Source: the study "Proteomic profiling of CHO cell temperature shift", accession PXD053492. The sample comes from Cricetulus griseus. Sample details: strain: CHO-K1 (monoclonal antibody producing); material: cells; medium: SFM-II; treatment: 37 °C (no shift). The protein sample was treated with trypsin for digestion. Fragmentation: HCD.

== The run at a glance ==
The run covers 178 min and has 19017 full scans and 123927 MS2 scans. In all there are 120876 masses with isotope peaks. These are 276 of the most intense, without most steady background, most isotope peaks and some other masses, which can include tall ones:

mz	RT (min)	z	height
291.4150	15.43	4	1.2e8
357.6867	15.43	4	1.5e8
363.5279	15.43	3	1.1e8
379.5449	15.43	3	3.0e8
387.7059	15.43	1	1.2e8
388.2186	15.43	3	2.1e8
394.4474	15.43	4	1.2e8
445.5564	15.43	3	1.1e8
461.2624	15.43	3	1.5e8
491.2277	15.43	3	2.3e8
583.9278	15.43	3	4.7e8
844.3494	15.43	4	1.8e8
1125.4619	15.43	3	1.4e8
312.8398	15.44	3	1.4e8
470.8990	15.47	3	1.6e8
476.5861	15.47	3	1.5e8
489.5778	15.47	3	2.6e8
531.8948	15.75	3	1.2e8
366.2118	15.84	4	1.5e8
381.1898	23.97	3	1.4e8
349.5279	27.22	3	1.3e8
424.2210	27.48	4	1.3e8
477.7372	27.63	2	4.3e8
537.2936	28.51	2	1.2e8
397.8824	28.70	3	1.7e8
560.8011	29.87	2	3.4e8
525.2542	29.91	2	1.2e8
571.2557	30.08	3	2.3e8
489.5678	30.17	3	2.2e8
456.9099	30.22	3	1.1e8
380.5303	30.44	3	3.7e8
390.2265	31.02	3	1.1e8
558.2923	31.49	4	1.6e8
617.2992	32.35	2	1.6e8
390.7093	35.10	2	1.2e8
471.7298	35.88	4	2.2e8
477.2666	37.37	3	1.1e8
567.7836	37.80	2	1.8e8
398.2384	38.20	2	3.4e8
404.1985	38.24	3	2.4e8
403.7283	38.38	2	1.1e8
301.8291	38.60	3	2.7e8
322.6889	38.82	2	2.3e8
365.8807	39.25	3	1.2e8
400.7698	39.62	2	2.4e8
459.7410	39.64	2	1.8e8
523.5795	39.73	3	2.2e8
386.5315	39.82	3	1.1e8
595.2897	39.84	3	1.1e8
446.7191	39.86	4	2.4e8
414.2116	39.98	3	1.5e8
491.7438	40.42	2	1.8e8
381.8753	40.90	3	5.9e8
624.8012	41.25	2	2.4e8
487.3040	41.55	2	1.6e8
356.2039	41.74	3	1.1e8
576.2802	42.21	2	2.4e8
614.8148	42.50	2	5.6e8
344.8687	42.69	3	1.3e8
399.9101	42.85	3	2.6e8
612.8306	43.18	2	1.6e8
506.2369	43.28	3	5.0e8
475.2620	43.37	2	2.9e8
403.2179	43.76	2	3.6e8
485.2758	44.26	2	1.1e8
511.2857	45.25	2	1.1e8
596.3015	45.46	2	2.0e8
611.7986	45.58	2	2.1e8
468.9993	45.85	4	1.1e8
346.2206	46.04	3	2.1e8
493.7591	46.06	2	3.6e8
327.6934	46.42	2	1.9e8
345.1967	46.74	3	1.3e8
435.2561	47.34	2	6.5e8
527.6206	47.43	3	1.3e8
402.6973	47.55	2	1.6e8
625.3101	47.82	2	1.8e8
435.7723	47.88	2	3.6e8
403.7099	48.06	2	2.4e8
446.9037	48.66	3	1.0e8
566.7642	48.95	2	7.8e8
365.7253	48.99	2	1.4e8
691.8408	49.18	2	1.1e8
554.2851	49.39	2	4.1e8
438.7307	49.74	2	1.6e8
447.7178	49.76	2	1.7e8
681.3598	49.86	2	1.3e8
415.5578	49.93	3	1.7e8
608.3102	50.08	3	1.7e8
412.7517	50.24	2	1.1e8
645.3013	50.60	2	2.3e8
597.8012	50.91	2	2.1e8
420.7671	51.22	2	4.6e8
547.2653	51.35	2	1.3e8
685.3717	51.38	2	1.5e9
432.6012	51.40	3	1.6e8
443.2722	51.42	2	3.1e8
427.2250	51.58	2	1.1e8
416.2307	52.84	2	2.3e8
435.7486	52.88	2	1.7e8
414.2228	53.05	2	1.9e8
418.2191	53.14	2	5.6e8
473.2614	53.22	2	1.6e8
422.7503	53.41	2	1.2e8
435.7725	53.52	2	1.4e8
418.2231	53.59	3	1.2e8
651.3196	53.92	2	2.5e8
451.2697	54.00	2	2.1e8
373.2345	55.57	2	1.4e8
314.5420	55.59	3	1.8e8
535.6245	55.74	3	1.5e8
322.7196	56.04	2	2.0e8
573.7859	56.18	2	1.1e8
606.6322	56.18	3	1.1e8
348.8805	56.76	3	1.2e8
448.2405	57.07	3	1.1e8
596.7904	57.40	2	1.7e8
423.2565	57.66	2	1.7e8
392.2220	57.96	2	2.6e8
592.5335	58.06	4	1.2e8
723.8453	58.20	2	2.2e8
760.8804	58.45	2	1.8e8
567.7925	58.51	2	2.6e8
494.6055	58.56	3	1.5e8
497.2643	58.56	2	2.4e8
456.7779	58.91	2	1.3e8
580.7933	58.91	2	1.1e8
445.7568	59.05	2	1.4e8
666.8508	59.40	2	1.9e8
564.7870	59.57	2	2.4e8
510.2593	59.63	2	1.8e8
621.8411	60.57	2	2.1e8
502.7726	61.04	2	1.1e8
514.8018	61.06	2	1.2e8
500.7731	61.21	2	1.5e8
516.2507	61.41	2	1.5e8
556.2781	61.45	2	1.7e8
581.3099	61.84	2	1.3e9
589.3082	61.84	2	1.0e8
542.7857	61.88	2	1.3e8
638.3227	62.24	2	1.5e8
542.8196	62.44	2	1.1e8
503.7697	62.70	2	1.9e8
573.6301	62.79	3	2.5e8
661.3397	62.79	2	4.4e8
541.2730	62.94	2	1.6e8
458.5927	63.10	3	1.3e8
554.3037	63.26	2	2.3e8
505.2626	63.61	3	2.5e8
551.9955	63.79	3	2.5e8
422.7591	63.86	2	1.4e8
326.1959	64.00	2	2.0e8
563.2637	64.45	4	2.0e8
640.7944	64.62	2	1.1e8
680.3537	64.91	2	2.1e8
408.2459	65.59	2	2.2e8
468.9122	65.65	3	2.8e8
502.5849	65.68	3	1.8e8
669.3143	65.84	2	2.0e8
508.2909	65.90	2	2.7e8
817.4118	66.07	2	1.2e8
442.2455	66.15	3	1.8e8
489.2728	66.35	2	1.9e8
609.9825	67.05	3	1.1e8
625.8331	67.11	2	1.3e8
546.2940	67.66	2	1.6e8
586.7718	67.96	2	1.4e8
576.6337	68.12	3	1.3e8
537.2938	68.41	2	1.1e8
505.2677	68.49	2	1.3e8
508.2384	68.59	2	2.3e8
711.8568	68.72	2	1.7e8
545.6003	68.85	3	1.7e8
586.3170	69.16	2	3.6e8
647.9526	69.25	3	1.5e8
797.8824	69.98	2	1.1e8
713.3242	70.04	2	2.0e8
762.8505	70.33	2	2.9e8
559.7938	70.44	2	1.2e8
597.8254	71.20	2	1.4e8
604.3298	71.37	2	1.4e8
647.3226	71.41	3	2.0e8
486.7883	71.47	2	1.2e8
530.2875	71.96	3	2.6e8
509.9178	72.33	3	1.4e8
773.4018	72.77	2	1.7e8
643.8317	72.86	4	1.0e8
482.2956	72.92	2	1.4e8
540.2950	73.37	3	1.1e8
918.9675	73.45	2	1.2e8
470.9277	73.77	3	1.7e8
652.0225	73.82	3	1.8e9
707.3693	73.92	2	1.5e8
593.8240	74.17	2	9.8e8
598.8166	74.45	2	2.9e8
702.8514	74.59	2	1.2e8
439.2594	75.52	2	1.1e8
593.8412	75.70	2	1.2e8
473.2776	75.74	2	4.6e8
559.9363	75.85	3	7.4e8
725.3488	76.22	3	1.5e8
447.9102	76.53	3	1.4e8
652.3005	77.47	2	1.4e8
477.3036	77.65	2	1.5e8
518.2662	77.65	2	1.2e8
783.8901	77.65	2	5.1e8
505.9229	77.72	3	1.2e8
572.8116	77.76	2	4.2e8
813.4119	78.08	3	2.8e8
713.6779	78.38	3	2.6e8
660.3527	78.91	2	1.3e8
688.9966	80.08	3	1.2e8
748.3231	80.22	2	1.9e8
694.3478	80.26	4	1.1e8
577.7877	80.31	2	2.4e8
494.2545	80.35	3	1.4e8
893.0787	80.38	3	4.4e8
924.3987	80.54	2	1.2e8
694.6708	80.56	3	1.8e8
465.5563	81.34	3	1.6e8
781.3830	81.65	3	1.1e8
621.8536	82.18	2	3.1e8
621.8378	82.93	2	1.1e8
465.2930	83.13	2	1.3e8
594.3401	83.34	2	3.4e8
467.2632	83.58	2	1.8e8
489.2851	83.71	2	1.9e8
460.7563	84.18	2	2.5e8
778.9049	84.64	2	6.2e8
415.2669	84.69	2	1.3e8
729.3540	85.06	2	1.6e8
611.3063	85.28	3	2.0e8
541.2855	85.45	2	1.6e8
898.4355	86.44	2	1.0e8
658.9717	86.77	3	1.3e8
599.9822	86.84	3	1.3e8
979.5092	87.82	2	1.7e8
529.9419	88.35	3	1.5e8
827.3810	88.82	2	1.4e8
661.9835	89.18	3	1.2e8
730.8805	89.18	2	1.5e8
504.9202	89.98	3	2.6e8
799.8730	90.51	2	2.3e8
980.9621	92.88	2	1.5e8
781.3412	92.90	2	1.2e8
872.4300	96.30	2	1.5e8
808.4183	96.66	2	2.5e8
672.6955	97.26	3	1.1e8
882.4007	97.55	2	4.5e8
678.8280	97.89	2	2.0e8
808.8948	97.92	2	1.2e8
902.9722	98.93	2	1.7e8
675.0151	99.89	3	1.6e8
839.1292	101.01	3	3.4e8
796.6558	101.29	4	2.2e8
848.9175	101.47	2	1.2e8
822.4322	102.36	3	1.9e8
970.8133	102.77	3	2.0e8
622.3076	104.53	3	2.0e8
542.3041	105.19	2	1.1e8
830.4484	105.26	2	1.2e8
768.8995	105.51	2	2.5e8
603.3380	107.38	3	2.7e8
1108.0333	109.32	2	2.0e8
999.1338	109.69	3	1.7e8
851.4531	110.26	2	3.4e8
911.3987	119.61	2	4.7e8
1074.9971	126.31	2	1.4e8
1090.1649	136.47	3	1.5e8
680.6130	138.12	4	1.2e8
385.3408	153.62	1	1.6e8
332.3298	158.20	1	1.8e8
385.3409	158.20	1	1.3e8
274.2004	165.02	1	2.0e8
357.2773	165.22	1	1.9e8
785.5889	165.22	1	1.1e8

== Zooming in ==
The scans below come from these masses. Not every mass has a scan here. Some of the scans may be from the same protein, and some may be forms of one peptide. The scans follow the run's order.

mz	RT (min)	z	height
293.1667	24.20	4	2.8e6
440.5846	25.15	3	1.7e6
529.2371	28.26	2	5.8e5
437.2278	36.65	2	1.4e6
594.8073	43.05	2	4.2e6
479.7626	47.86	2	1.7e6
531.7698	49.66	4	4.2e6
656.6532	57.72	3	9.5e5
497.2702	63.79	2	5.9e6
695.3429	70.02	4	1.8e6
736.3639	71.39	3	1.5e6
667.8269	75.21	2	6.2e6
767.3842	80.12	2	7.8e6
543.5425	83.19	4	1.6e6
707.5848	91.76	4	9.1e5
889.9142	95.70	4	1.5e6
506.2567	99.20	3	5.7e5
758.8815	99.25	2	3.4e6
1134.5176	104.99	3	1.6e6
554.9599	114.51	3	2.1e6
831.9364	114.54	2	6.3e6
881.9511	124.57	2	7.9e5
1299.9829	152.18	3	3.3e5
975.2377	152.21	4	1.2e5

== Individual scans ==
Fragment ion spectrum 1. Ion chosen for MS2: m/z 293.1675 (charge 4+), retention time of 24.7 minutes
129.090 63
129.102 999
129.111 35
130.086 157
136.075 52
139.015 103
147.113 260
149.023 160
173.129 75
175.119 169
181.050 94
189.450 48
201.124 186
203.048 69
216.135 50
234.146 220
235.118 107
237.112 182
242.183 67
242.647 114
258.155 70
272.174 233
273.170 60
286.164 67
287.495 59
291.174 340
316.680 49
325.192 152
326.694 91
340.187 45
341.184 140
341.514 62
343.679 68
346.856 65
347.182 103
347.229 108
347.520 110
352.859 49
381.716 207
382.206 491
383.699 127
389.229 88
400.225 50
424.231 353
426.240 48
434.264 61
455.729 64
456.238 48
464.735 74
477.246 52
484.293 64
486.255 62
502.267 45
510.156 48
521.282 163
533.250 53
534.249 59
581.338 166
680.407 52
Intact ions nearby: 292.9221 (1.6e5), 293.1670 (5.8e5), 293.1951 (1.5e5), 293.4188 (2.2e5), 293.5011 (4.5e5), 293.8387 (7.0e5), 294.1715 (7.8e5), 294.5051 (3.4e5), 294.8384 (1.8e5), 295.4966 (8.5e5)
Annotation:
y1-H2O 129.102
y1-NH3 130.086
y1 147.113
y2-H2O 216.135
y2 234.146
b2 242.183
y5 2+ 286.164
b5-H2O 2+ 291.174
y6 2+ 343.679
y3 347.229
y9 3+ 352.859
y7 2+ 400.225
y4 434.264
y8-H2O 2+ 455.729
y8 2+ 464.735
internal KELD 486.255
b5-H2O 581.338
Top hit: IKELDHSISK (0.99)
Protein: Structural maintenance of chromosomes protein (Smc2, A0A9J7JAN7)

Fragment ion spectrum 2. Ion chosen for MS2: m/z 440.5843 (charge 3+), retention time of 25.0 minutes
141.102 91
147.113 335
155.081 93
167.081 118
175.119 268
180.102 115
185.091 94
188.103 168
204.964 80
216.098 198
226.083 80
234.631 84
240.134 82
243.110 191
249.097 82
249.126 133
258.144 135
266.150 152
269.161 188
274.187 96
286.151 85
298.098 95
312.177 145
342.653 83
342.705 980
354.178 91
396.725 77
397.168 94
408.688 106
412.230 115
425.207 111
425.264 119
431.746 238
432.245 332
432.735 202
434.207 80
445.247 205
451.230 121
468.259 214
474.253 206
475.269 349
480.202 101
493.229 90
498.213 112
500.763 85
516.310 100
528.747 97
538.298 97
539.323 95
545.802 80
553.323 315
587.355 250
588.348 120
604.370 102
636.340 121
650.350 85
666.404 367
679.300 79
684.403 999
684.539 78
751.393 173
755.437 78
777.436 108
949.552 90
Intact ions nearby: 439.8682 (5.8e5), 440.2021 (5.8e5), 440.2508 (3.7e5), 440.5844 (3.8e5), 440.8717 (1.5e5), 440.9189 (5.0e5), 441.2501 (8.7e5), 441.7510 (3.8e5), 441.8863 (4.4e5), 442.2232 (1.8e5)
Annotation:
y1 147.113
b2-NH3 226.083
b4 2+ 234.631
internal APA 240.134
b2 243.110
internal PPA 266.150
y6 2+ 342.705
b3-NH3 354.178
b4-NH3 451.230
b4 468.259
y9 2+ 475.269
y4 516.310
internal PAQQL 538.298
y10 2+ 539.323
y5 587.355
b6 636.340
y6 684.403
y7 755.437
y9 949.552
Top hit: NQKPPAPAQQLK (0.99)
Protein: GDT1 family protein (H671_1g1452, A0A061IPW8)

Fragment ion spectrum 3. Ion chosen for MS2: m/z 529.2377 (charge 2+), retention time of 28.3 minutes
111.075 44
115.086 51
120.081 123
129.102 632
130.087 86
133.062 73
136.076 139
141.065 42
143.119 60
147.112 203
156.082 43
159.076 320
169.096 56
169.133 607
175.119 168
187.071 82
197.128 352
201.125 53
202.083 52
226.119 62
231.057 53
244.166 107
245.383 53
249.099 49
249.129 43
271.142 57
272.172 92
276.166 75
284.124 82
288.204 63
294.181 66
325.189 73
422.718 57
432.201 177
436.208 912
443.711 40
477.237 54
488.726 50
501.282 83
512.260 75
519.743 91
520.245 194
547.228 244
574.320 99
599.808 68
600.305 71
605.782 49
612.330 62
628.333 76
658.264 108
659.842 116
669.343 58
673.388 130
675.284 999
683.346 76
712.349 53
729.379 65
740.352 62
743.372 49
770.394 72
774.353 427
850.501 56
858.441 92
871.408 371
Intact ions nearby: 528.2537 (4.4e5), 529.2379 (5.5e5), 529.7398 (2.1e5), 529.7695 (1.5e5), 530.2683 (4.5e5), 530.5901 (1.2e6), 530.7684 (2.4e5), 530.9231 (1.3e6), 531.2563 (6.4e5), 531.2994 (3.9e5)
Annotation:
a2 159.076
internal AP 169.096
internal PV-CO 169.133
y1 175.119
b2 187.071
internal PV 197.128
y2 272.172
b3 284.124
internal PVQ 325.189
y3 432.201
y7 2+ 436.208
y4 547.228
y5-NH3 658.264
y5 675.284
y6 774.353
y7 871.408
Top hit: DAPVQDC[Carbamidomethyl]PR (0.99)
Protein: Programmed cell death protein 2-like isoform X6 (Pdcd2l, A0A9J7GJH9)

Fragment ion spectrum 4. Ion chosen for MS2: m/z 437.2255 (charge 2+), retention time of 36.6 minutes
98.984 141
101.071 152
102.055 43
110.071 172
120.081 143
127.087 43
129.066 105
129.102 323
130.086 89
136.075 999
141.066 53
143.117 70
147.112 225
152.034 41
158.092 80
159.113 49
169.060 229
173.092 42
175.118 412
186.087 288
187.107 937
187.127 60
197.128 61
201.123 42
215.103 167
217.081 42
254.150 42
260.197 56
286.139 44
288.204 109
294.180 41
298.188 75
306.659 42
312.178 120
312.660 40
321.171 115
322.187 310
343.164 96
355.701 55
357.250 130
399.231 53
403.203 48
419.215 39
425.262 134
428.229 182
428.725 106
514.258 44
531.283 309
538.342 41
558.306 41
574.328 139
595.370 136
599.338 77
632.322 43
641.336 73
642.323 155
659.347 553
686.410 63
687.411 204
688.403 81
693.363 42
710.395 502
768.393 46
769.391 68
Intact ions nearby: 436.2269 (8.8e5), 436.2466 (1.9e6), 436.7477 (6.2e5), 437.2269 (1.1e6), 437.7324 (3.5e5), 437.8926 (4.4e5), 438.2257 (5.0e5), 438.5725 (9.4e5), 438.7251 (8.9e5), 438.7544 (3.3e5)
Annotation:
Q immonium 101.071
E immonium 102.055
y1-NH3 158.092
y1 175.118
a2 187.107
b2 215.103
y2 288.204
y5-H2O 2+ 321.171
b3 343.164
y3-H2O 399.231
y4-NH3 514.258
y4 531.283
y5-H2O 641.336
y5-NH3 642.323
y5 659.347
Top hit: DVQNELR (0.90)
Protein: Structural maintenance of chromosomes protein (Smc2, A0A9J7JAN7)

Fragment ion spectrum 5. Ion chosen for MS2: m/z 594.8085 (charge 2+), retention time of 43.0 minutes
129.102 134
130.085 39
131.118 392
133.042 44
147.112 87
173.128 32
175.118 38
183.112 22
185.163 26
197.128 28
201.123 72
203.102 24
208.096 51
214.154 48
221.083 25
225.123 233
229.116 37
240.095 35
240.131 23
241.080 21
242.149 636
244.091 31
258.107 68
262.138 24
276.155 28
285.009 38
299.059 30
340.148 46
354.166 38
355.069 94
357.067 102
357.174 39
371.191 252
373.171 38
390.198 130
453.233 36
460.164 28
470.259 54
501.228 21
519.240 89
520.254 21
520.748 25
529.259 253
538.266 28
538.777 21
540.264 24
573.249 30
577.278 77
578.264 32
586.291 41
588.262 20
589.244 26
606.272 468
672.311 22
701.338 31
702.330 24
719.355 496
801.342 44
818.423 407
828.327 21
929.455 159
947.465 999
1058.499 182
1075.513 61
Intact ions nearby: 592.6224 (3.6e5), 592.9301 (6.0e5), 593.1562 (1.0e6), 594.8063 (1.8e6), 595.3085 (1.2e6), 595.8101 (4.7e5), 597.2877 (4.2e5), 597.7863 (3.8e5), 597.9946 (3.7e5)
Annotation:
y1-H2O 129.102
y1-NH3 130.085
y1 147.112
internal LS-CO 173.128
internal LS-H2O 183.112
internal LS 201.123
a2 214.154
b2-NH3 225.123
internal EV 229.116
b2 242.149
internal EN 244.091
internal QE 258.107
y2 276.155
b3-NH3 354.166
internal QEV 357.174
b3 371.191
y3-NH3 373.171
y3 390.198
b4-NH3 453.233
internal SENE 460.164
b4 470.259
y4-H2O 501.228
y4 519.240
y9-H2O 2+ 529.259
y9 2+ 538.266
parent-NH3 2+ 586.291
y5-H2O 588.262
y5-NH3 589.244
y5 606.272
y6-H2O 701.338
y6-NH3 702.330
y6 719.355
y7 818.423
y8-H2O 929.455
y8 947.465
y9-NH3 1058.499
Top hit: LQEVLSENEK (0.99)
Protein: Structural maintenance of chromosomes protein (Smc2, A0A9J7JAN7)

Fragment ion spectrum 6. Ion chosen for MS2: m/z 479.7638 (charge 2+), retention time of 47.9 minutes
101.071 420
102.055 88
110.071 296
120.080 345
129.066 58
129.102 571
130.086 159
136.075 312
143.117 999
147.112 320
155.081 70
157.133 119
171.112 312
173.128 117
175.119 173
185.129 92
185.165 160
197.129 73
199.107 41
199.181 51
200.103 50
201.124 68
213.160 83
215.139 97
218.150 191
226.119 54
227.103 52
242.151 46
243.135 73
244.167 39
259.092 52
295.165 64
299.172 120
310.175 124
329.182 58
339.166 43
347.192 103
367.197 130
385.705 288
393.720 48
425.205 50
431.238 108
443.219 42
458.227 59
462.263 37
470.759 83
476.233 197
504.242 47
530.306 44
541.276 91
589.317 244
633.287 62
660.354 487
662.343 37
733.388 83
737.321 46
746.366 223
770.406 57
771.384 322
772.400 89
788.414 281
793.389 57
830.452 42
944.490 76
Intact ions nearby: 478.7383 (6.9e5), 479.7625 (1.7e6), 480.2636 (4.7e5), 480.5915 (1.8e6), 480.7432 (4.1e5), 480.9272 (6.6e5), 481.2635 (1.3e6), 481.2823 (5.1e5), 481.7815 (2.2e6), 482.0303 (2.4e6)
Annotation:
Q immonium 101.071
E immonium 102.055
y1-H2O 129.102
y1-NH3 130.086
a2 143.117
y1 147.112
internal AL-CO 157.133
b2 171.112
internal AL 185.129
internal QA 200.103
y2-NH3 201.124
internal LE-CO 215.139
y2 218.150
internal LQ 242.151
internal LE 243.135
internal EE 259.092
y5 2+ 295.165
b3 299.172
y3-H2O 329.182
y3 347.192
y7-H2O 2+ 385.705
y4-H2O 458.227
parent-H2O 2+ 470.759
y4 476.233
y5 589.317
y6 660.354
y7-H2O 770.406
y7-NH3 771.384
y7 788.414
Top hit: GLQALEEAK (0.99)
Protein: Sulfhydryl oxidase (Qsox2, A0A8C2MNR9)

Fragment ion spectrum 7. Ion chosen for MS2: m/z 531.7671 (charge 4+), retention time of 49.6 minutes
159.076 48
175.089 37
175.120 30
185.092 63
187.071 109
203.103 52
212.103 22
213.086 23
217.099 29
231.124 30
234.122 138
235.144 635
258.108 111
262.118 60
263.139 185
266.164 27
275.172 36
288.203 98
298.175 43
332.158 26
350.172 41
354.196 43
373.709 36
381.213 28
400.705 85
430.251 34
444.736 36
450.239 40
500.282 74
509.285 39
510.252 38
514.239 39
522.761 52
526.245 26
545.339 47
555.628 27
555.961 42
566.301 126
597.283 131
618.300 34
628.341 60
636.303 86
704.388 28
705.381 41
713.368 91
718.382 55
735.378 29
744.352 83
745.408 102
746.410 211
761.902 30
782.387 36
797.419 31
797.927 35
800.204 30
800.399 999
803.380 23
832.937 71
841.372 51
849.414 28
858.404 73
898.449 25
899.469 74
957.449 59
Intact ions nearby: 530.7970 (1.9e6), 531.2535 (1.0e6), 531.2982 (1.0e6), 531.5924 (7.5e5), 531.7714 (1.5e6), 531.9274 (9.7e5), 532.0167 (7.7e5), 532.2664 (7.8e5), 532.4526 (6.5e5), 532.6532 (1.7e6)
Annotation:
a2 159.076
y1 175.120
b2 187.071
b3 258.108
y7 2+ 430.251
y4 545.339
y16 3+ 555.628
y16 3+ iso1 555.961
y13 2+ 718.382
y14 2+ 761.902
y15 2+ 797.419
y15 2+ iso1 797.927
y16 2+ 832.937
y17 2+ 898.449
Top hit: ADAAMAASPHAVDGNTVELKR (0.90)
Protein: Heterogeneous nuclear ribonucleoprotein A0 (A0A8C2LJU2)

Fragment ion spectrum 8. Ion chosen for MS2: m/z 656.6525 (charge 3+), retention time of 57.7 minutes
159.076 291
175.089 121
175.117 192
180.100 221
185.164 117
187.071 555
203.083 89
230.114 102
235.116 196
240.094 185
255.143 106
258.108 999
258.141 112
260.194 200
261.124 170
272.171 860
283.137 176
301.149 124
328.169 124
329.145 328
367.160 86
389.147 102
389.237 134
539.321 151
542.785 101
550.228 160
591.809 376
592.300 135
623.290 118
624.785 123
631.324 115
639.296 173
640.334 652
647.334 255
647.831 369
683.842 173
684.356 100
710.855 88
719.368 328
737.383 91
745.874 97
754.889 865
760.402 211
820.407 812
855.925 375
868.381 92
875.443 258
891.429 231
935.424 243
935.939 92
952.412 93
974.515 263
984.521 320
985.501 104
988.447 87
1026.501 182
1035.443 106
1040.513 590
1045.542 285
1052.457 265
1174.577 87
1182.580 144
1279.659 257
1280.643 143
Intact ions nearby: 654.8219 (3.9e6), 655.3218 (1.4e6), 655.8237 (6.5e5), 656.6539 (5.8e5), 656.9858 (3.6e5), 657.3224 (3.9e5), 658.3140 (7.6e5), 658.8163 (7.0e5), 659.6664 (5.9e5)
Relative to scan 7, this peptide measures about 156.10 Da lighter. Recurring here: that scan's b2 and b3. Moved by the same mass, divided by the ion's charge: that scan's y4 to 389.237 (y3 here), y13 2+ to 640.334 (y12 2+ here), y14 2+ to 683.842 (y13 2+ here), y15 2+ to 719.368 (y14 2+ here), y16 2+ to 754.889 (y15 2+ here).
Annotation:
a2 159.076
internal AM-CO 175.089
b2 187.071
internal AM 203.083
a3 230.114
internal PH 235.116
b3-H2O 240.094
b3 258.108
y2 260.194
a4 301.149
b4 329.145
internal DAAM 389.147
y3 389.237
y11 2+ 591.809
y12-H2O 2+ 631.324
y12 2+ 640.334
y13 2+ 683.842
y14-NH3 2+ 710.855
y14 2+ 719.368
y15-H2O 2+ 745.874
y15 2+ 754.889
y16 2+ 820.407
y17 2+ 855.925
y8 875.443
y9 974.515
y10 1045.542
y12 1279.659
Top hit: ADAAMAASPHAVDGNTVELK (0.99)
Protein: Heterogeneous nuclear ribonucleoprotein A0 (A0A8C2LJU2)

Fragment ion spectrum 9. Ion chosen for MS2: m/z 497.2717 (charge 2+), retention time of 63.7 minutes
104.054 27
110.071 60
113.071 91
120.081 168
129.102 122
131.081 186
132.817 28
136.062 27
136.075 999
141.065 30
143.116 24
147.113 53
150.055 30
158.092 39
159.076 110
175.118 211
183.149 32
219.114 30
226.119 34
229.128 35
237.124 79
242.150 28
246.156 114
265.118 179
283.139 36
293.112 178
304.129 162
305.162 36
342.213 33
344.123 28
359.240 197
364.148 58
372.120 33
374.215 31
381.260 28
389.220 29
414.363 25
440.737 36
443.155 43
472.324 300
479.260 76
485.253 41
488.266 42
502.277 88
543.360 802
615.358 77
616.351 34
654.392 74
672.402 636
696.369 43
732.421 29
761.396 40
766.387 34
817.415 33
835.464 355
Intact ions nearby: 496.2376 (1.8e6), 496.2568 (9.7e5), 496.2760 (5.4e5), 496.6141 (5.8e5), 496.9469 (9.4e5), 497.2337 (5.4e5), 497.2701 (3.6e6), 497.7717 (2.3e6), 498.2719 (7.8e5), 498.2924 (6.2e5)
Annotation:
a2 131.081
Y immonium 136.075
b2-H2O 141.065
y1-NH3 158.092
b2 159.076
y1 175.118
y2-NH3 229.128
internal TY-CO 237.124
y2 246.156
internal TY 265.118
internal YE 293.112
b3-H2O 304.129
y3-NH3 342.213
y3 359.240
internal YEA 364.148
y4 472.324
parent-H2O 2+ 488.266
y5 543.360
y6-H2O 654.392
y6 672.402
y7 835.464
Top hit: GTYEALLAR (0.99)
Protein: Structural maintenance of chromosomes protein (Smc2, A0A9J7JAN7)
Probably co-isolated: HEVLPANLIQAQR [z=3] - y3 374.215, b4 479.260, y5 615.358, b7 761.396

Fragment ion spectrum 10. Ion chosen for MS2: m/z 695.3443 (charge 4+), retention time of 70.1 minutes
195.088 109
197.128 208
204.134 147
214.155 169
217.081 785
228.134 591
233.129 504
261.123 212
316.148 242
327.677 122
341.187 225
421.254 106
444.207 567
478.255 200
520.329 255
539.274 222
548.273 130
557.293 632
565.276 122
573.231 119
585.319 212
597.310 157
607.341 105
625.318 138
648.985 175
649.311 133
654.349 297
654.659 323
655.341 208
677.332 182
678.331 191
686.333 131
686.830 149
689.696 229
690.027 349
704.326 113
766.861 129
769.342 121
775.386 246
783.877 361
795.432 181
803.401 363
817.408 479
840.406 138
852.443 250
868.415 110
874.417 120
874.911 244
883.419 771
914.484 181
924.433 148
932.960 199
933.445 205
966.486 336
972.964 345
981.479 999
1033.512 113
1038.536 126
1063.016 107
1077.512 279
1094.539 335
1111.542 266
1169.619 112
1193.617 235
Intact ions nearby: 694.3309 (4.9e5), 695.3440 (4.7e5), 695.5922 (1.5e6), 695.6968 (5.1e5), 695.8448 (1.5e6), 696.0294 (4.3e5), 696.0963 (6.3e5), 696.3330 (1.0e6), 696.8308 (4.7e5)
Annotation:
internal HG 195.088
internal PV 197.128
y2 204.134
b2 217.081
internal VQ 228.134
internal PY-CO 233.129
internal PY 261.123
b3 316.148
y3 341.187
b4 444.207
y4 478.255
b5-H2O 539.274
b5 557.293
y11 2+ 597.310
y5 625.318
b6 654.349
y18 3+ 654.659
y14-NH3 2+ 766.861
y14 2+ 775.386
y7 795.432
b7 817.408
y8 852.443
y16-H2O 2+ 874.417
y16-NH3 2+ 874.911
y16 2+ 883.419
y17-NH3 2+ 924.433
y17 2+ 932.960
y9 966.486
y18-NH3 2+ 972.964
y18 2+ 981.479
y19 2+ 1063.016
y10-NH3 1077.512
y10 1094.539
y20 2+ 1111.542
y11 1193.617
Top hit: SEVQIPYPVSENNQVQNGVAFHHGK (0.99)
Protein: Squalene monooxygenase (Sqle, A0A8C2LVW3)

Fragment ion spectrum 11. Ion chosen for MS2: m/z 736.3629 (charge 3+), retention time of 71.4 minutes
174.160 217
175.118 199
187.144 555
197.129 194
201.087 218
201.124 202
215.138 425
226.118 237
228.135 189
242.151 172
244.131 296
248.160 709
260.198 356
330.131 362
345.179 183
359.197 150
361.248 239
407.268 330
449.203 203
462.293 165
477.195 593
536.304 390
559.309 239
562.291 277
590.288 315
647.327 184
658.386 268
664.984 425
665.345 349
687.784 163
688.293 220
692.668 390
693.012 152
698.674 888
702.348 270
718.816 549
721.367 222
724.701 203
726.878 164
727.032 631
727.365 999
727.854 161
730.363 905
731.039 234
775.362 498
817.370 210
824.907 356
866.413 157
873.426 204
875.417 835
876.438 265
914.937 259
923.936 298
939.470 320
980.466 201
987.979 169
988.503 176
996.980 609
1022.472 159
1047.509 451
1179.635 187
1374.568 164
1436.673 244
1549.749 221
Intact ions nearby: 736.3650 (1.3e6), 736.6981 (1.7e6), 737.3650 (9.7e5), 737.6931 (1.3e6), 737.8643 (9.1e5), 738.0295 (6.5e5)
Annotation: no assignments
Top hit: unknown

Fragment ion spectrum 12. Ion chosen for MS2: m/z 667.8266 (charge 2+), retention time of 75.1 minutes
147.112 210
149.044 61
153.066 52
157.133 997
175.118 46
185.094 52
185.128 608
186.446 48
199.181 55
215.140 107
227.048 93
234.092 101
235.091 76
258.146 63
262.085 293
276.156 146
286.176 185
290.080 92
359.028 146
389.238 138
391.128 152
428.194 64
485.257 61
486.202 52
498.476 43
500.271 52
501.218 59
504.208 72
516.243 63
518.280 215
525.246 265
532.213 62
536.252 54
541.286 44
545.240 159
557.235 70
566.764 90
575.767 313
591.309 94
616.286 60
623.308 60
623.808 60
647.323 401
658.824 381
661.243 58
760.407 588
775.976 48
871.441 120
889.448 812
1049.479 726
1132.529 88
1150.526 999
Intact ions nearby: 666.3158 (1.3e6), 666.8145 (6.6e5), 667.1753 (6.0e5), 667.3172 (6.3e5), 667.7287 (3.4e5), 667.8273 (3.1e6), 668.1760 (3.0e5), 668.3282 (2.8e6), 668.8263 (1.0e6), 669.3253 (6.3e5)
Annotation:
y1 147.112
a2 157.133
b2 185.128
internal LT 215.140
internal TC[Carbamidomethyl]-CO 234.092
y2-H2O 258.146
internal TC[Carbamidomethyl] 262.085
y2 276.156
b3 286.176
internal C[Carbamidomethyl]E 290.080
y3 389.238
internal TC[Carbamidomethyl]E 391.128
b4-H2O 428.194
internal IEEL 485.257
y4-H2O 500.271
internal EIEE 501.218
internal LTC[Carbamidomethyl]E 504.208
y8-H2O 2+ 516.243
y4 518.280
y8 2+ 525.246
b5-H2O 557.235
y9-H2O 2+ 566.764
y9 2+ 575.767
y10-H2O 2+ 623.308
y10-H2O 2+ iso1 623.808
y5 647.323
parent-H2O 2+ 658.824
y6 760.407
y7-H2O 871.441
y7 889.448
y8 1049.479
y9 1150.526
Top hit: ALTC[Carbamidomethyl]EIEELEK (0.99)
Protein: Structural maintenance of chromosomes protein (Smc2, A0A9J7JAN7)

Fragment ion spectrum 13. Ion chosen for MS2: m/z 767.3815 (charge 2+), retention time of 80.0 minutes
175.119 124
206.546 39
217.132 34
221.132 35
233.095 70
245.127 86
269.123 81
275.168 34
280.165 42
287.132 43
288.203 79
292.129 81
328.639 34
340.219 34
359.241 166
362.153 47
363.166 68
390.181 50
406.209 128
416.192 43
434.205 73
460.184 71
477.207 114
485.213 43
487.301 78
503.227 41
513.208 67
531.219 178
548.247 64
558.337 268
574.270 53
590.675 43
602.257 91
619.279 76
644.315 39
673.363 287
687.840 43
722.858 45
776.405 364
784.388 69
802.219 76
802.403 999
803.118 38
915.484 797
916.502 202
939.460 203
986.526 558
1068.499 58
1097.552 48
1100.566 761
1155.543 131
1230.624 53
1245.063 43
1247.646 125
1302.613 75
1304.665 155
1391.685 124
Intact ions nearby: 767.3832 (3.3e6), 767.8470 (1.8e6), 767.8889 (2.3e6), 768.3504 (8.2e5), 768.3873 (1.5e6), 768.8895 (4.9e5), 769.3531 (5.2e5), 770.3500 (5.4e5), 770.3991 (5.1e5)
Annotation:
y1 175.119
b4-H2O 269.123
b4 287.132
y2 288.203
internal SGF 292.129
y3 359.241
internal ASGF 363.166
a5 406.209
b5-H2O 416.192
b5 434.205
y4 487.301
b6-NH3 531.219
b6 548.247
y5 558.337
b7-NH3 602.257
b7 619.279
y12-NH3 2+ 644.315
y6 673.363
y13-NH3 2+ 687.840
y14-H2O 2+ 722.858
y7-H2O 784.388
y7 802.403
y8 915.484
y9 986.526
y10 1100.566
y11-NH3 1230.624
y11 1247.646
y12 1304.665
y13 1391.685
Top hit: AASGFNAIEDAQALR (0.99)
Protein: Annexin (Anxa4, A0A8C2LTE8)

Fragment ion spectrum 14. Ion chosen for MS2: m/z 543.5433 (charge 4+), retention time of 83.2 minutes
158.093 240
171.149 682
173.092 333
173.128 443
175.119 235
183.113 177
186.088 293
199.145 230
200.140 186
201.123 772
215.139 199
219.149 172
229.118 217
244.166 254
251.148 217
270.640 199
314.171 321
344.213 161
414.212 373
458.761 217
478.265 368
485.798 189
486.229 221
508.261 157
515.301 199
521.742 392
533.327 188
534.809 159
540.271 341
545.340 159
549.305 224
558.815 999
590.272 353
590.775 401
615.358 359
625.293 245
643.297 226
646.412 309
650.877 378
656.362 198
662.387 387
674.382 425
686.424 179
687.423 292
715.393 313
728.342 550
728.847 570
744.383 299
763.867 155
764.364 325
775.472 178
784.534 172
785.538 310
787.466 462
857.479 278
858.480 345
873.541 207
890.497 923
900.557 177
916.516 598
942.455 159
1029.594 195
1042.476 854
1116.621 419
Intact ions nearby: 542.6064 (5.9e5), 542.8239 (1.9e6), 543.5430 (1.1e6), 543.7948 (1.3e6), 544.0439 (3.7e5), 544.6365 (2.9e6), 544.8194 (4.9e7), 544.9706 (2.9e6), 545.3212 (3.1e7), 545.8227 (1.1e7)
Annotation:
y1-NH3 158.093
y1 175.119
y3-NH3 2+ 200.140
internal EAI 314.171
y7 2+ 458.761
y8 2+ 515.301
y4 545.340
y9 2+ 558.815
y10 2+ 615.358
b5-H2O 625.293
y11 2+ 650.877
y5 674.382
y12 2+ 715.393
y6 787.466
y7 916.516
b8 942.455
y8 1029.594
y9 1116.621
Top hit: EKQQEVEAISLELEELKR (0.99)
Protein: Structural maintenance of chromosomes protein (Smc2, A0A9J7JAN7)

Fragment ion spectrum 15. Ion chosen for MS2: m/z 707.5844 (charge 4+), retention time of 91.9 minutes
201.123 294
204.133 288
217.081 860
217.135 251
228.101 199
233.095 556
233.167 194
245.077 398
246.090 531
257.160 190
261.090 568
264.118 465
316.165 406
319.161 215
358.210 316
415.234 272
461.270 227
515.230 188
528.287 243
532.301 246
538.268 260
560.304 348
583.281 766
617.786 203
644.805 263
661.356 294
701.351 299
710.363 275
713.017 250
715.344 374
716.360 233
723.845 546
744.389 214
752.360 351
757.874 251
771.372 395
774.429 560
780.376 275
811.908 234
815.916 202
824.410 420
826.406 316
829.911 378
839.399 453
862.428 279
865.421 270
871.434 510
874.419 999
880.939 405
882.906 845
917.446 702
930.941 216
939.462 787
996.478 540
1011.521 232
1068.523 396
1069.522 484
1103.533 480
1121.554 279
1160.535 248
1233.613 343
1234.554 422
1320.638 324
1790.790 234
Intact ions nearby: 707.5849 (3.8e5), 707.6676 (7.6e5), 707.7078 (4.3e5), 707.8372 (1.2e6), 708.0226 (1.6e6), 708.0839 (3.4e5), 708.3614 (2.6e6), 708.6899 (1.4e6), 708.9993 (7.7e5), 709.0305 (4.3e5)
Annotation:
a2 217.081
b2 245.077
y4 461.270
y5 532.301
y6 661.356
y14 2+ 811.908
y7 824.410
y19 2+ 1068.523
y11-H2O 1233.613
Top hit: DEGNYLDDALVKQDAQDLYEAGEKK (0.90)
Protein: Annexin (Anxa4, A0A8C2LTE8)

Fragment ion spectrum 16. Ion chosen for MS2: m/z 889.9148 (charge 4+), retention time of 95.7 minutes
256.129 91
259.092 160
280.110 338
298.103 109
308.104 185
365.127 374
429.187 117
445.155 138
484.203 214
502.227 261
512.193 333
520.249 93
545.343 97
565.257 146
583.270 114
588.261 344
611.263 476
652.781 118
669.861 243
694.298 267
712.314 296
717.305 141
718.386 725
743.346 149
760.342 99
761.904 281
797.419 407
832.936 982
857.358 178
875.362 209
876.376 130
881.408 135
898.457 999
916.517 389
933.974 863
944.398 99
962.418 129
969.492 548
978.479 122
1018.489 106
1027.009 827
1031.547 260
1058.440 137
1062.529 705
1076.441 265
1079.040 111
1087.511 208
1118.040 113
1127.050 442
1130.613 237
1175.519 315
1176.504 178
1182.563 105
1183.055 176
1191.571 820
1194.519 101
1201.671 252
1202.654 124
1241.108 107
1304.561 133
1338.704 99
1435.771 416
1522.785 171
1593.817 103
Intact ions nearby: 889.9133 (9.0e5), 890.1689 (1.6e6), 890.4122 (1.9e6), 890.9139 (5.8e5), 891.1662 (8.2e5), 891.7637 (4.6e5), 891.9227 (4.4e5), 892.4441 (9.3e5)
Compared with scan 7, this peptide measures about 1432.59 Da heavier. Shared peaks include that scan's y4, y13 2+, y14 2+, y15 2+, y16 2+ and y17 2+.
Annotation:
internal ASP 256.129
internal EE 259.092
a2 280.110
b2 308.104
b3 365.127
internal EEAD 445.155
a4 484.203
b4 512.193
internal PHAVD 520.249
y4 545.343
a5 583.270
b5 611.263
y12 2+ 669.861
b6-H2O 694.298
b6 712.314
y13 2+ 718.386
y14 2+ 761.904
y15 2+ 797.419
y16 2+ 832.936
b7-H2O 857.358
b7 875.362
y17 2+ 898.457
y8 916.517
y18 2+ 933.974
b8-H2O 944.398
b8 962.418
y19 2+ 969.492
y20-NH3 2+ 1018.489
y20 2+ 1027.009
y9 1031.547
b9-H2O 1058.440
y21 2+ 1062.529
b9 1076.441
y22-H2O 2+ 1118.040
y22 2+ 1127.050
y10 1130.613
b10 1175.519
y23-H2O 2+ 1182.563
y23-NH3 2+ 1183.055
y23 2+ 1191.571
y11 1201.671
y24 2+ 1241.108
b11 1304.561
y12 1338.704
y13 1435.771
y14 1522.785
y15 1593.817
Top hit: C[Carbamidomethyl]FGFVTYSNVEEADAAMAASPHAVDGNTVELKR (0.99)
Protein: Heterogeneous nuclear ribonucleoprotein A0 (A0A8C2LJU2)

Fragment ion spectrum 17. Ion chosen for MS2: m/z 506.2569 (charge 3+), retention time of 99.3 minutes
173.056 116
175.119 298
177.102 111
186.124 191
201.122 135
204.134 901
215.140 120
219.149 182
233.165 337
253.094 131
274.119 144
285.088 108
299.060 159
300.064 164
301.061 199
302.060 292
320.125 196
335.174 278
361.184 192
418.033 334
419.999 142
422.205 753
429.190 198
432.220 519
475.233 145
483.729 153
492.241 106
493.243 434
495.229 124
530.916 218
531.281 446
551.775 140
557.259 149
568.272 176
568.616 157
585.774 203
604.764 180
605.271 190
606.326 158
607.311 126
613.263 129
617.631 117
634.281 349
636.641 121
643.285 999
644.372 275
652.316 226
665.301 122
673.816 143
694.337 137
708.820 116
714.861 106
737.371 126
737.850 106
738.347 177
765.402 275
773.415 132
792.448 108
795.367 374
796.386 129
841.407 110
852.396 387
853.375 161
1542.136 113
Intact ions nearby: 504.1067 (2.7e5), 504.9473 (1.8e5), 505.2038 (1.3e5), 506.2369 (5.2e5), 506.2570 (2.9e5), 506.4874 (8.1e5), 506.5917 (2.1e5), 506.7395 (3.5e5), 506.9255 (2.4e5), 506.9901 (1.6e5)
Annotation:
y1 175.119
y3 361.184
y4 432.220
b7-H2O 613.263
y6 644.372
y7 773.415
Top hit: DNSAATALELVAGER (0.90)
Protein: Structural maintenance of chromosomes protein (Smc2, A0A9J7JAN7)

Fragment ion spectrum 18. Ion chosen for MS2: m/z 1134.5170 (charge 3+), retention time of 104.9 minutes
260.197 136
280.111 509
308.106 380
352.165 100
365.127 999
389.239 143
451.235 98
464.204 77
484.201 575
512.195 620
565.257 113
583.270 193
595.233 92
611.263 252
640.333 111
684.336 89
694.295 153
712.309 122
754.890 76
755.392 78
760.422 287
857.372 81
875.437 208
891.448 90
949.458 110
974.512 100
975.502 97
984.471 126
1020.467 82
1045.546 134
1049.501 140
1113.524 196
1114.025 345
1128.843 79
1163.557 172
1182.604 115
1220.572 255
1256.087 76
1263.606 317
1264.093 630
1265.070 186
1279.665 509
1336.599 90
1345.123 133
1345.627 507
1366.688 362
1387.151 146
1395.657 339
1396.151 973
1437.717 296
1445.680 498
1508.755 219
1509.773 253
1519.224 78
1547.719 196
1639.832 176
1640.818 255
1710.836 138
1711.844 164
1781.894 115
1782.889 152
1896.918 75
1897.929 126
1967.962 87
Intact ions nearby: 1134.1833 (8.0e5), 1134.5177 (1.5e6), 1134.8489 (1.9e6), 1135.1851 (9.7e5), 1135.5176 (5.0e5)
Against scan 16, this peptide measures about 155.10 Da lighter. Shared peaks include that scan's b2, b3, b4, b5 and b6.
Annotation:
y2 260.197
a2 280.111
b2 308.106
internal FGF 352.165
b3 365.127
y3 389.239
internal FGFV 451.235
a4 484.201
b4 512.195
a5 583.270
b5 611.263
y12 2+ 640.333
b6-H2O 694.295
b6 712.309
y15 2+ 754.890
y15 2+ iso1 755.392
y7 760.422
b7-H2O 857.372
y8 875.437
y18 2+ 891.448
y9 974.512
y20 2+ 984.471
y10 1045.546
y22 2+ 1113.524
y22 2+ iso1 1114.025
parent-NH3 3+ 1128.843
y11 1182.604
y24 2+ 1220.572
y25 2+ 1264.093
y12 1279.665
y26-H2O 2+ 1336.599
y26 2+ 1345.627
y13 1366.688
y27-H2O 2+ 1387.151
y27 2+ 1396.151
y14 1437.717
y28 2+ 1445.680
y15 1508.755
y29 2+ 1519.224
y30 2+ 1547.719
y16 1639.832
y17 1710.836
y17 iso1 1711.844
y18 1781.894
y18 iso1 1782.889
y19 1896.918
y19 iso1 1897.929
y20 1967.962
Top hit: C[Carbamidomethyl]FGFVTYSN[Deamidated]VEEADAAMAASPHAVDGNTVELK (0.80)
Protein: Heterogeneous nuclear ribonucleoprotein A0 (A0A8C2LJU2), if the peptide is right

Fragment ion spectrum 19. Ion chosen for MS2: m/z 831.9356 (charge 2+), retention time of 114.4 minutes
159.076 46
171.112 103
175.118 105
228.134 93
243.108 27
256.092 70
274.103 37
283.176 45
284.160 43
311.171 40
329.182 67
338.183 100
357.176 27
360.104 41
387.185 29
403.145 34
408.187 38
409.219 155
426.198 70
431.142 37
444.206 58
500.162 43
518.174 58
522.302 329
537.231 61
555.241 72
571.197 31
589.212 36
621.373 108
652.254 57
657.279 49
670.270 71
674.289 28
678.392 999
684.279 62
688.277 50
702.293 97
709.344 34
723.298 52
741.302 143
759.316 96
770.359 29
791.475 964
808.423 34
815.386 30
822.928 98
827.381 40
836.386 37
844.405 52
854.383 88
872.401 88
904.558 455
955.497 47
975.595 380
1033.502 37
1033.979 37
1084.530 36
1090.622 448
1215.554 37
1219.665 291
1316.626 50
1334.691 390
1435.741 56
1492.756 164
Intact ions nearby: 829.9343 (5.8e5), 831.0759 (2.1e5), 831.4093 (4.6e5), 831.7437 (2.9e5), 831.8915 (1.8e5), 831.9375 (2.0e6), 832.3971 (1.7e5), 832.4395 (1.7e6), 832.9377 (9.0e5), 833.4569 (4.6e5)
Annotation:
internal GT 159.076
b2 171.112
y1 175.118
b3 228.134
internal GTD-H2O 256.092
internal GTD 274.103
b4-H2O 311.171
b4 329.182
y2 338.183
internal DED 360.104
internal LGTD 387.185
internal GTDE 403.145
y3 409.219
b5-H2O 426.198
internal DEDA 431.142
b5 444.206
y4 522.302
b6-H2O 555.241
y5 621.373
b7-H2O 670.270
y6 678.392
b7 688.277
b8-H2O 741.302
b8 759.316
y7 791.475
parent-H2O 2+ 822.928
a9 844.405
b9-H2O 854.383
b9 872.401
y8 904.558
y9 975.595
y10 1090.622
y11 1219.665
y12 1334.691
y13 1435.741
y14 1492.756
Top hit: GLGTDEDAIIGVLAYR (0.99)
Protein: Annexin (Anxa4, A0A8C2LTE8)

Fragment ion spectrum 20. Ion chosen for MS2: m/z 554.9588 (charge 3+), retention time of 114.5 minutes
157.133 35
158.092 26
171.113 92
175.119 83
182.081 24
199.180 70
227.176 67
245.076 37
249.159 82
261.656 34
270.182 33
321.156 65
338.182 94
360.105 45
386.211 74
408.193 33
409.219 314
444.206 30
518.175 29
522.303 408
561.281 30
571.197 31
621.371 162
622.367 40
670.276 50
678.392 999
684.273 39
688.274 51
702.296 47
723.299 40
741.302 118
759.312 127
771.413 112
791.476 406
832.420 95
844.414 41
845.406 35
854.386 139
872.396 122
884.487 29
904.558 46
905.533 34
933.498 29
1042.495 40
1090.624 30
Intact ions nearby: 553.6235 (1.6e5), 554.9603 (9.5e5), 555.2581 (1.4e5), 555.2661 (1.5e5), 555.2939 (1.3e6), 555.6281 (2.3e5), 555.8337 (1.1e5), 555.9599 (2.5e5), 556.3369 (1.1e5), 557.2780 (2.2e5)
Same neutral mass as scan 19, in a different charge state and at about the same time. Shared peaks include that scan's y2, y3, y4, y5, y6, y7, y8 and y10.
Annotation:
y1-NH3 158.092
b2 171.113
y1 175.119
internal II-CO 199.180
internal II 227.176
internal DE 245.076
y4 2+ 261.656
internal IGV 270.182
y2-NH3 321.156
y2 338.182
internal DED 360.105
y3 409.219
b5 444.206
y4 522.303
y5 621.371
b7-H2O 670.276
y6 678.392
b7 688.274
b8-H2O 741.302
b8 759.312
y7 791.476
b9-H2O 854.386
b9 872.396
y8 904.558
b11 1042.495
y10 1090.624
Top hit: GLGTDEDAIIGVLAYR (0.99)
Protein: Annexin (Anxa4, A0A8C2LTE8)

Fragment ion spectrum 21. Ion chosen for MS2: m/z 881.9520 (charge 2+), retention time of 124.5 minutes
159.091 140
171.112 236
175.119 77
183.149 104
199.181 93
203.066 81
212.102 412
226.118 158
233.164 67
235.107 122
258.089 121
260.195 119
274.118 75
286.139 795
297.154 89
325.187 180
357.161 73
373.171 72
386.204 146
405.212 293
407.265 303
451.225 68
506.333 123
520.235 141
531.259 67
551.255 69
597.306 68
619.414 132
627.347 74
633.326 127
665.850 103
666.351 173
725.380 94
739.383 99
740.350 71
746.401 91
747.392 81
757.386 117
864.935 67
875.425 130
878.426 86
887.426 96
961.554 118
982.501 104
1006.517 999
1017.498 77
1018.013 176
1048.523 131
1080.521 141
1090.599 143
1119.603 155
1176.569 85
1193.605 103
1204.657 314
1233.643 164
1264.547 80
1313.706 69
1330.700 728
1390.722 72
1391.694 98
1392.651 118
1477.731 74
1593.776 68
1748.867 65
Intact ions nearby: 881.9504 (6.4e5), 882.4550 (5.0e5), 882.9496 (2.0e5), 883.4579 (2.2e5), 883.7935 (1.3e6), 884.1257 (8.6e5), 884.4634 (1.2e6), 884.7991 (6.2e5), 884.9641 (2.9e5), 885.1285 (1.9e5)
Annotation:
W immonium 159.091
b2 171.112
y2 260.195
b3 286.139
b4 373.171
y3 407.265
y4 506.333
y5 619.414
y12 2+ 739.383
y8 961.554
y9 1090.599
y10 1204.657
y11 1390.722
Top hit: GLDSWNEDQVLVFLK (0.99)
Protein: Sulfhydryl oxidase (Qsox2, A0A8C2MNR9)

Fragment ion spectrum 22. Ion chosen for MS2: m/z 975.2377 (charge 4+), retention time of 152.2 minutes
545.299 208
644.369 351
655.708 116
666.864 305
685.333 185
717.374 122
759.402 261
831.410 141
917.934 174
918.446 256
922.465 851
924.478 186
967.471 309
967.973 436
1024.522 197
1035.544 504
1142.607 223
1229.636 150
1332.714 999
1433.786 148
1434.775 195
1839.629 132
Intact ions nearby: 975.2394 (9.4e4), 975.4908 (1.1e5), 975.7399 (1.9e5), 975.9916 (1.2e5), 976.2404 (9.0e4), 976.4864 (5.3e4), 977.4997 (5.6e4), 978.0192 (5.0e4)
Annotation:
y4 545.299
y5 644.369
y11 2+ 666.864
b6 685.333
y12 2+ 717.374
y6 759.402
b16 2+ 917.934
y7 922.465
b17 2+ 967.471
b17 2+ iso1 967.973
y8 1035.544
b10 1142.607
b11 1229.636
y11 1332.714
y12 1433.786
Top hit: DLIDDLKSELSSNFEQVIVGMMTPTVLYDVQELR (0.90)
Protein: Annexin (Anxa4, A0A8C2LTE8)

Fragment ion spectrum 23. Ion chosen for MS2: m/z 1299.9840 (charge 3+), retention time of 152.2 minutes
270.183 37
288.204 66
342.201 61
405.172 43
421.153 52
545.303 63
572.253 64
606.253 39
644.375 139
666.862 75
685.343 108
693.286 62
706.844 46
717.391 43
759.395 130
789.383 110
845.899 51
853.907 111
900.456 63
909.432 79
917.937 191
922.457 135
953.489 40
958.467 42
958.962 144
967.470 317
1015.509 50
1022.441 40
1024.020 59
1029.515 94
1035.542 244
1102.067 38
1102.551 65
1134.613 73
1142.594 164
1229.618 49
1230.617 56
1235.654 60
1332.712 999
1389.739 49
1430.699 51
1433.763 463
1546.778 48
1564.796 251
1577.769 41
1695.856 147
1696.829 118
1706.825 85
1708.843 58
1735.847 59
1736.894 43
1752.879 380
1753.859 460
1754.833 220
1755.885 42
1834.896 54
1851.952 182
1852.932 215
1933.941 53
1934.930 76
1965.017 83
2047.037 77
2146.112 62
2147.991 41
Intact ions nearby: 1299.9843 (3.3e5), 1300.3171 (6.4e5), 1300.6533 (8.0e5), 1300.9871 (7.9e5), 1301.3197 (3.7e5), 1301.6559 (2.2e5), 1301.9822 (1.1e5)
Same neutral mass as scan 22, in a different charge state and at about the same time. Shared peaks include scan 22's y5, y6, y7, y8, y11, y11 2+, y12 and y12 2+.
Annotation:
internal IVG 270.183
y2 288.204
b3 342.201
y4 545.303
b5 572.253
y5 644.375
y11 2+ 666.862
b6 685.343
b13-H2O 2+ 706.844
y12 2+ 717.391
y6 759.395
b14 2+ 789.383
b15 2+ 853.907
b8 900.456
b16-NH3 2+ 909.432
b16 2+ 917.937
y7 922.457
b17-H2O 2+ 958.467
b17-NH3 2+ 958.962
b17 2+ 967.470
b18-NH3 2+ 1015.509
b18 2+ 1024.020
b9 1029.515
y8 1035.542
b20 2+ 1102.067
y9 1134.613
b10 1142.594
b11 1229.618
b11 iso1 1230.617
y10 1235.654
y11 1332.712
b13 1430.699
y12 1433.763
y13-H2O 1546.778
y13 1564.796
b14 1577.769
y14 1695.856
b15 1706.825
y15-NH3 1735.847
y15 1752.879
b16 1834.896
y16 1851.952
b17 1933.941
b17 iso1 1934.930
y17 1965.017
b18 2047.037
b19 2146.112
Top hit: DLIDDLKSELSSNFEQVIVGMMTPTVLYDVQELR (0.99)
Protein: Annexin (Anxa4, A0A8C2LTE8)

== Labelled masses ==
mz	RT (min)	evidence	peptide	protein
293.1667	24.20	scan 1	IKELDHSISK	Smc2
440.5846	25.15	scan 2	NQKPPAPAQQLK	GDT1 family protein (A0A061IPW8)
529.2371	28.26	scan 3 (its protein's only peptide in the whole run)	DAPVQDC[Carbamidomethyl]PR	Pdcd2l (rests on one peptide)
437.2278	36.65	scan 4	DVQNELR	Smc2
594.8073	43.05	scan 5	LQEVLSENEK	Smc2
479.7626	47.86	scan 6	GLQALEEAK	Qsox2
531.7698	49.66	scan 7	ADAAMAASPHAVDGNTVELKR	Heterogeneous nuclear ribonucleoprotein A0 (A0A8C2LJU2)
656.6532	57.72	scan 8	ADAAMAASPHAVDGNTVELK	Heterogeneous nuclear ribonucleoprotein A0 (A0A8C2LJU2)
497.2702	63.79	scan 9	GTYEALLAR	Smc2
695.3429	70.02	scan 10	SEVQIPYPVSENNQVQNGVAFHHGK	Sqle
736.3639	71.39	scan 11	no label	-
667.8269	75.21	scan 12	ALTC[Carbamidomethyl]EIEELEK	Smc2
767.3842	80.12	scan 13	AASGFNAIEDAQALR	Anxa4
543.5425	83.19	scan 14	EKQQEVEAISLELEELKR	Smc2
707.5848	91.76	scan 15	DEGNYLDDALVKQDAQDLYEAGEKK	Anxa4
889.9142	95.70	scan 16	C[Carbamidomethyl]FGFVTYSNVEEADAAMAASPHAVDGNTVELKR	Heterogeneous nuclear ribonucleoprotein A0 (A0A8C2LJU2)
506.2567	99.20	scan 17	DNSAATALELVAGER	Smc2
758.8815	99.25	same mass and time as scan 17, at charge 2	DNSAATALELVAGER	Smc2
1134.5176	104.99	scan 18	C[Carbamidomethyl]FGFVTYSN[Deamidated]VEEADAAMAASPHAVDGNTVELK (uncertain)	Heterogeneous nuclear ribonucleoprotein A0 (A0A8C2LJU2), if the peptide is right
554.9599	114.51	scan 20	GLGTDEDAIIGVLAYR	Anxa4
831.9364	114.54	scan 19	GLGTDEDAIIGVLAYR	Anxa4
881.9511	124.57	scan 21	GLDSWNEDQVLVFLK	Qsox2
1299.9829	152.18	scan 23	DLIDDLKSELSSNFEQVIVGMMTPTVLYDVQELR	Anxa4
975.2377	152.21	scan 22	DLIDDLKSELSSNFEQVIVGMMTPTVLYDVQELR	Anxa4

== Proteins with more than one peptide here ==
- Scans 1, 4, 5, 9, 12, 14 and 17: 7 peptides of Structural maintenance of chromosomes protein (Smc2, A0A9J7JAN7). These scans cover residues 263-272, 276-286, 494-502, 534-548, 683-689, 814-831 and 910-919 of its 1191 residues.
- Scans 6 and 21: 2 peptides of Sulfhydryl oxidase (Qsox2, A0A8C2MNR9). These scans cover residues 536-550 and 629-637 of its 689 residues.
- Scans 7, 8 and 16: 3 peptides of Heterogeneous nuclear ribonucleoprotein A0 (A0A8C2LJU2). These scans cover residues 49-81 of its 304 residues. Scan 18 may belong here too.
- Scans 13, 15, 19, 20, 22 and 23: 4 peptides of Annexin (Anxa4, A0A8C2LTE8). These scans cover residues 10-24, 29-44, 63-96 and 161-185 of its 319 residues.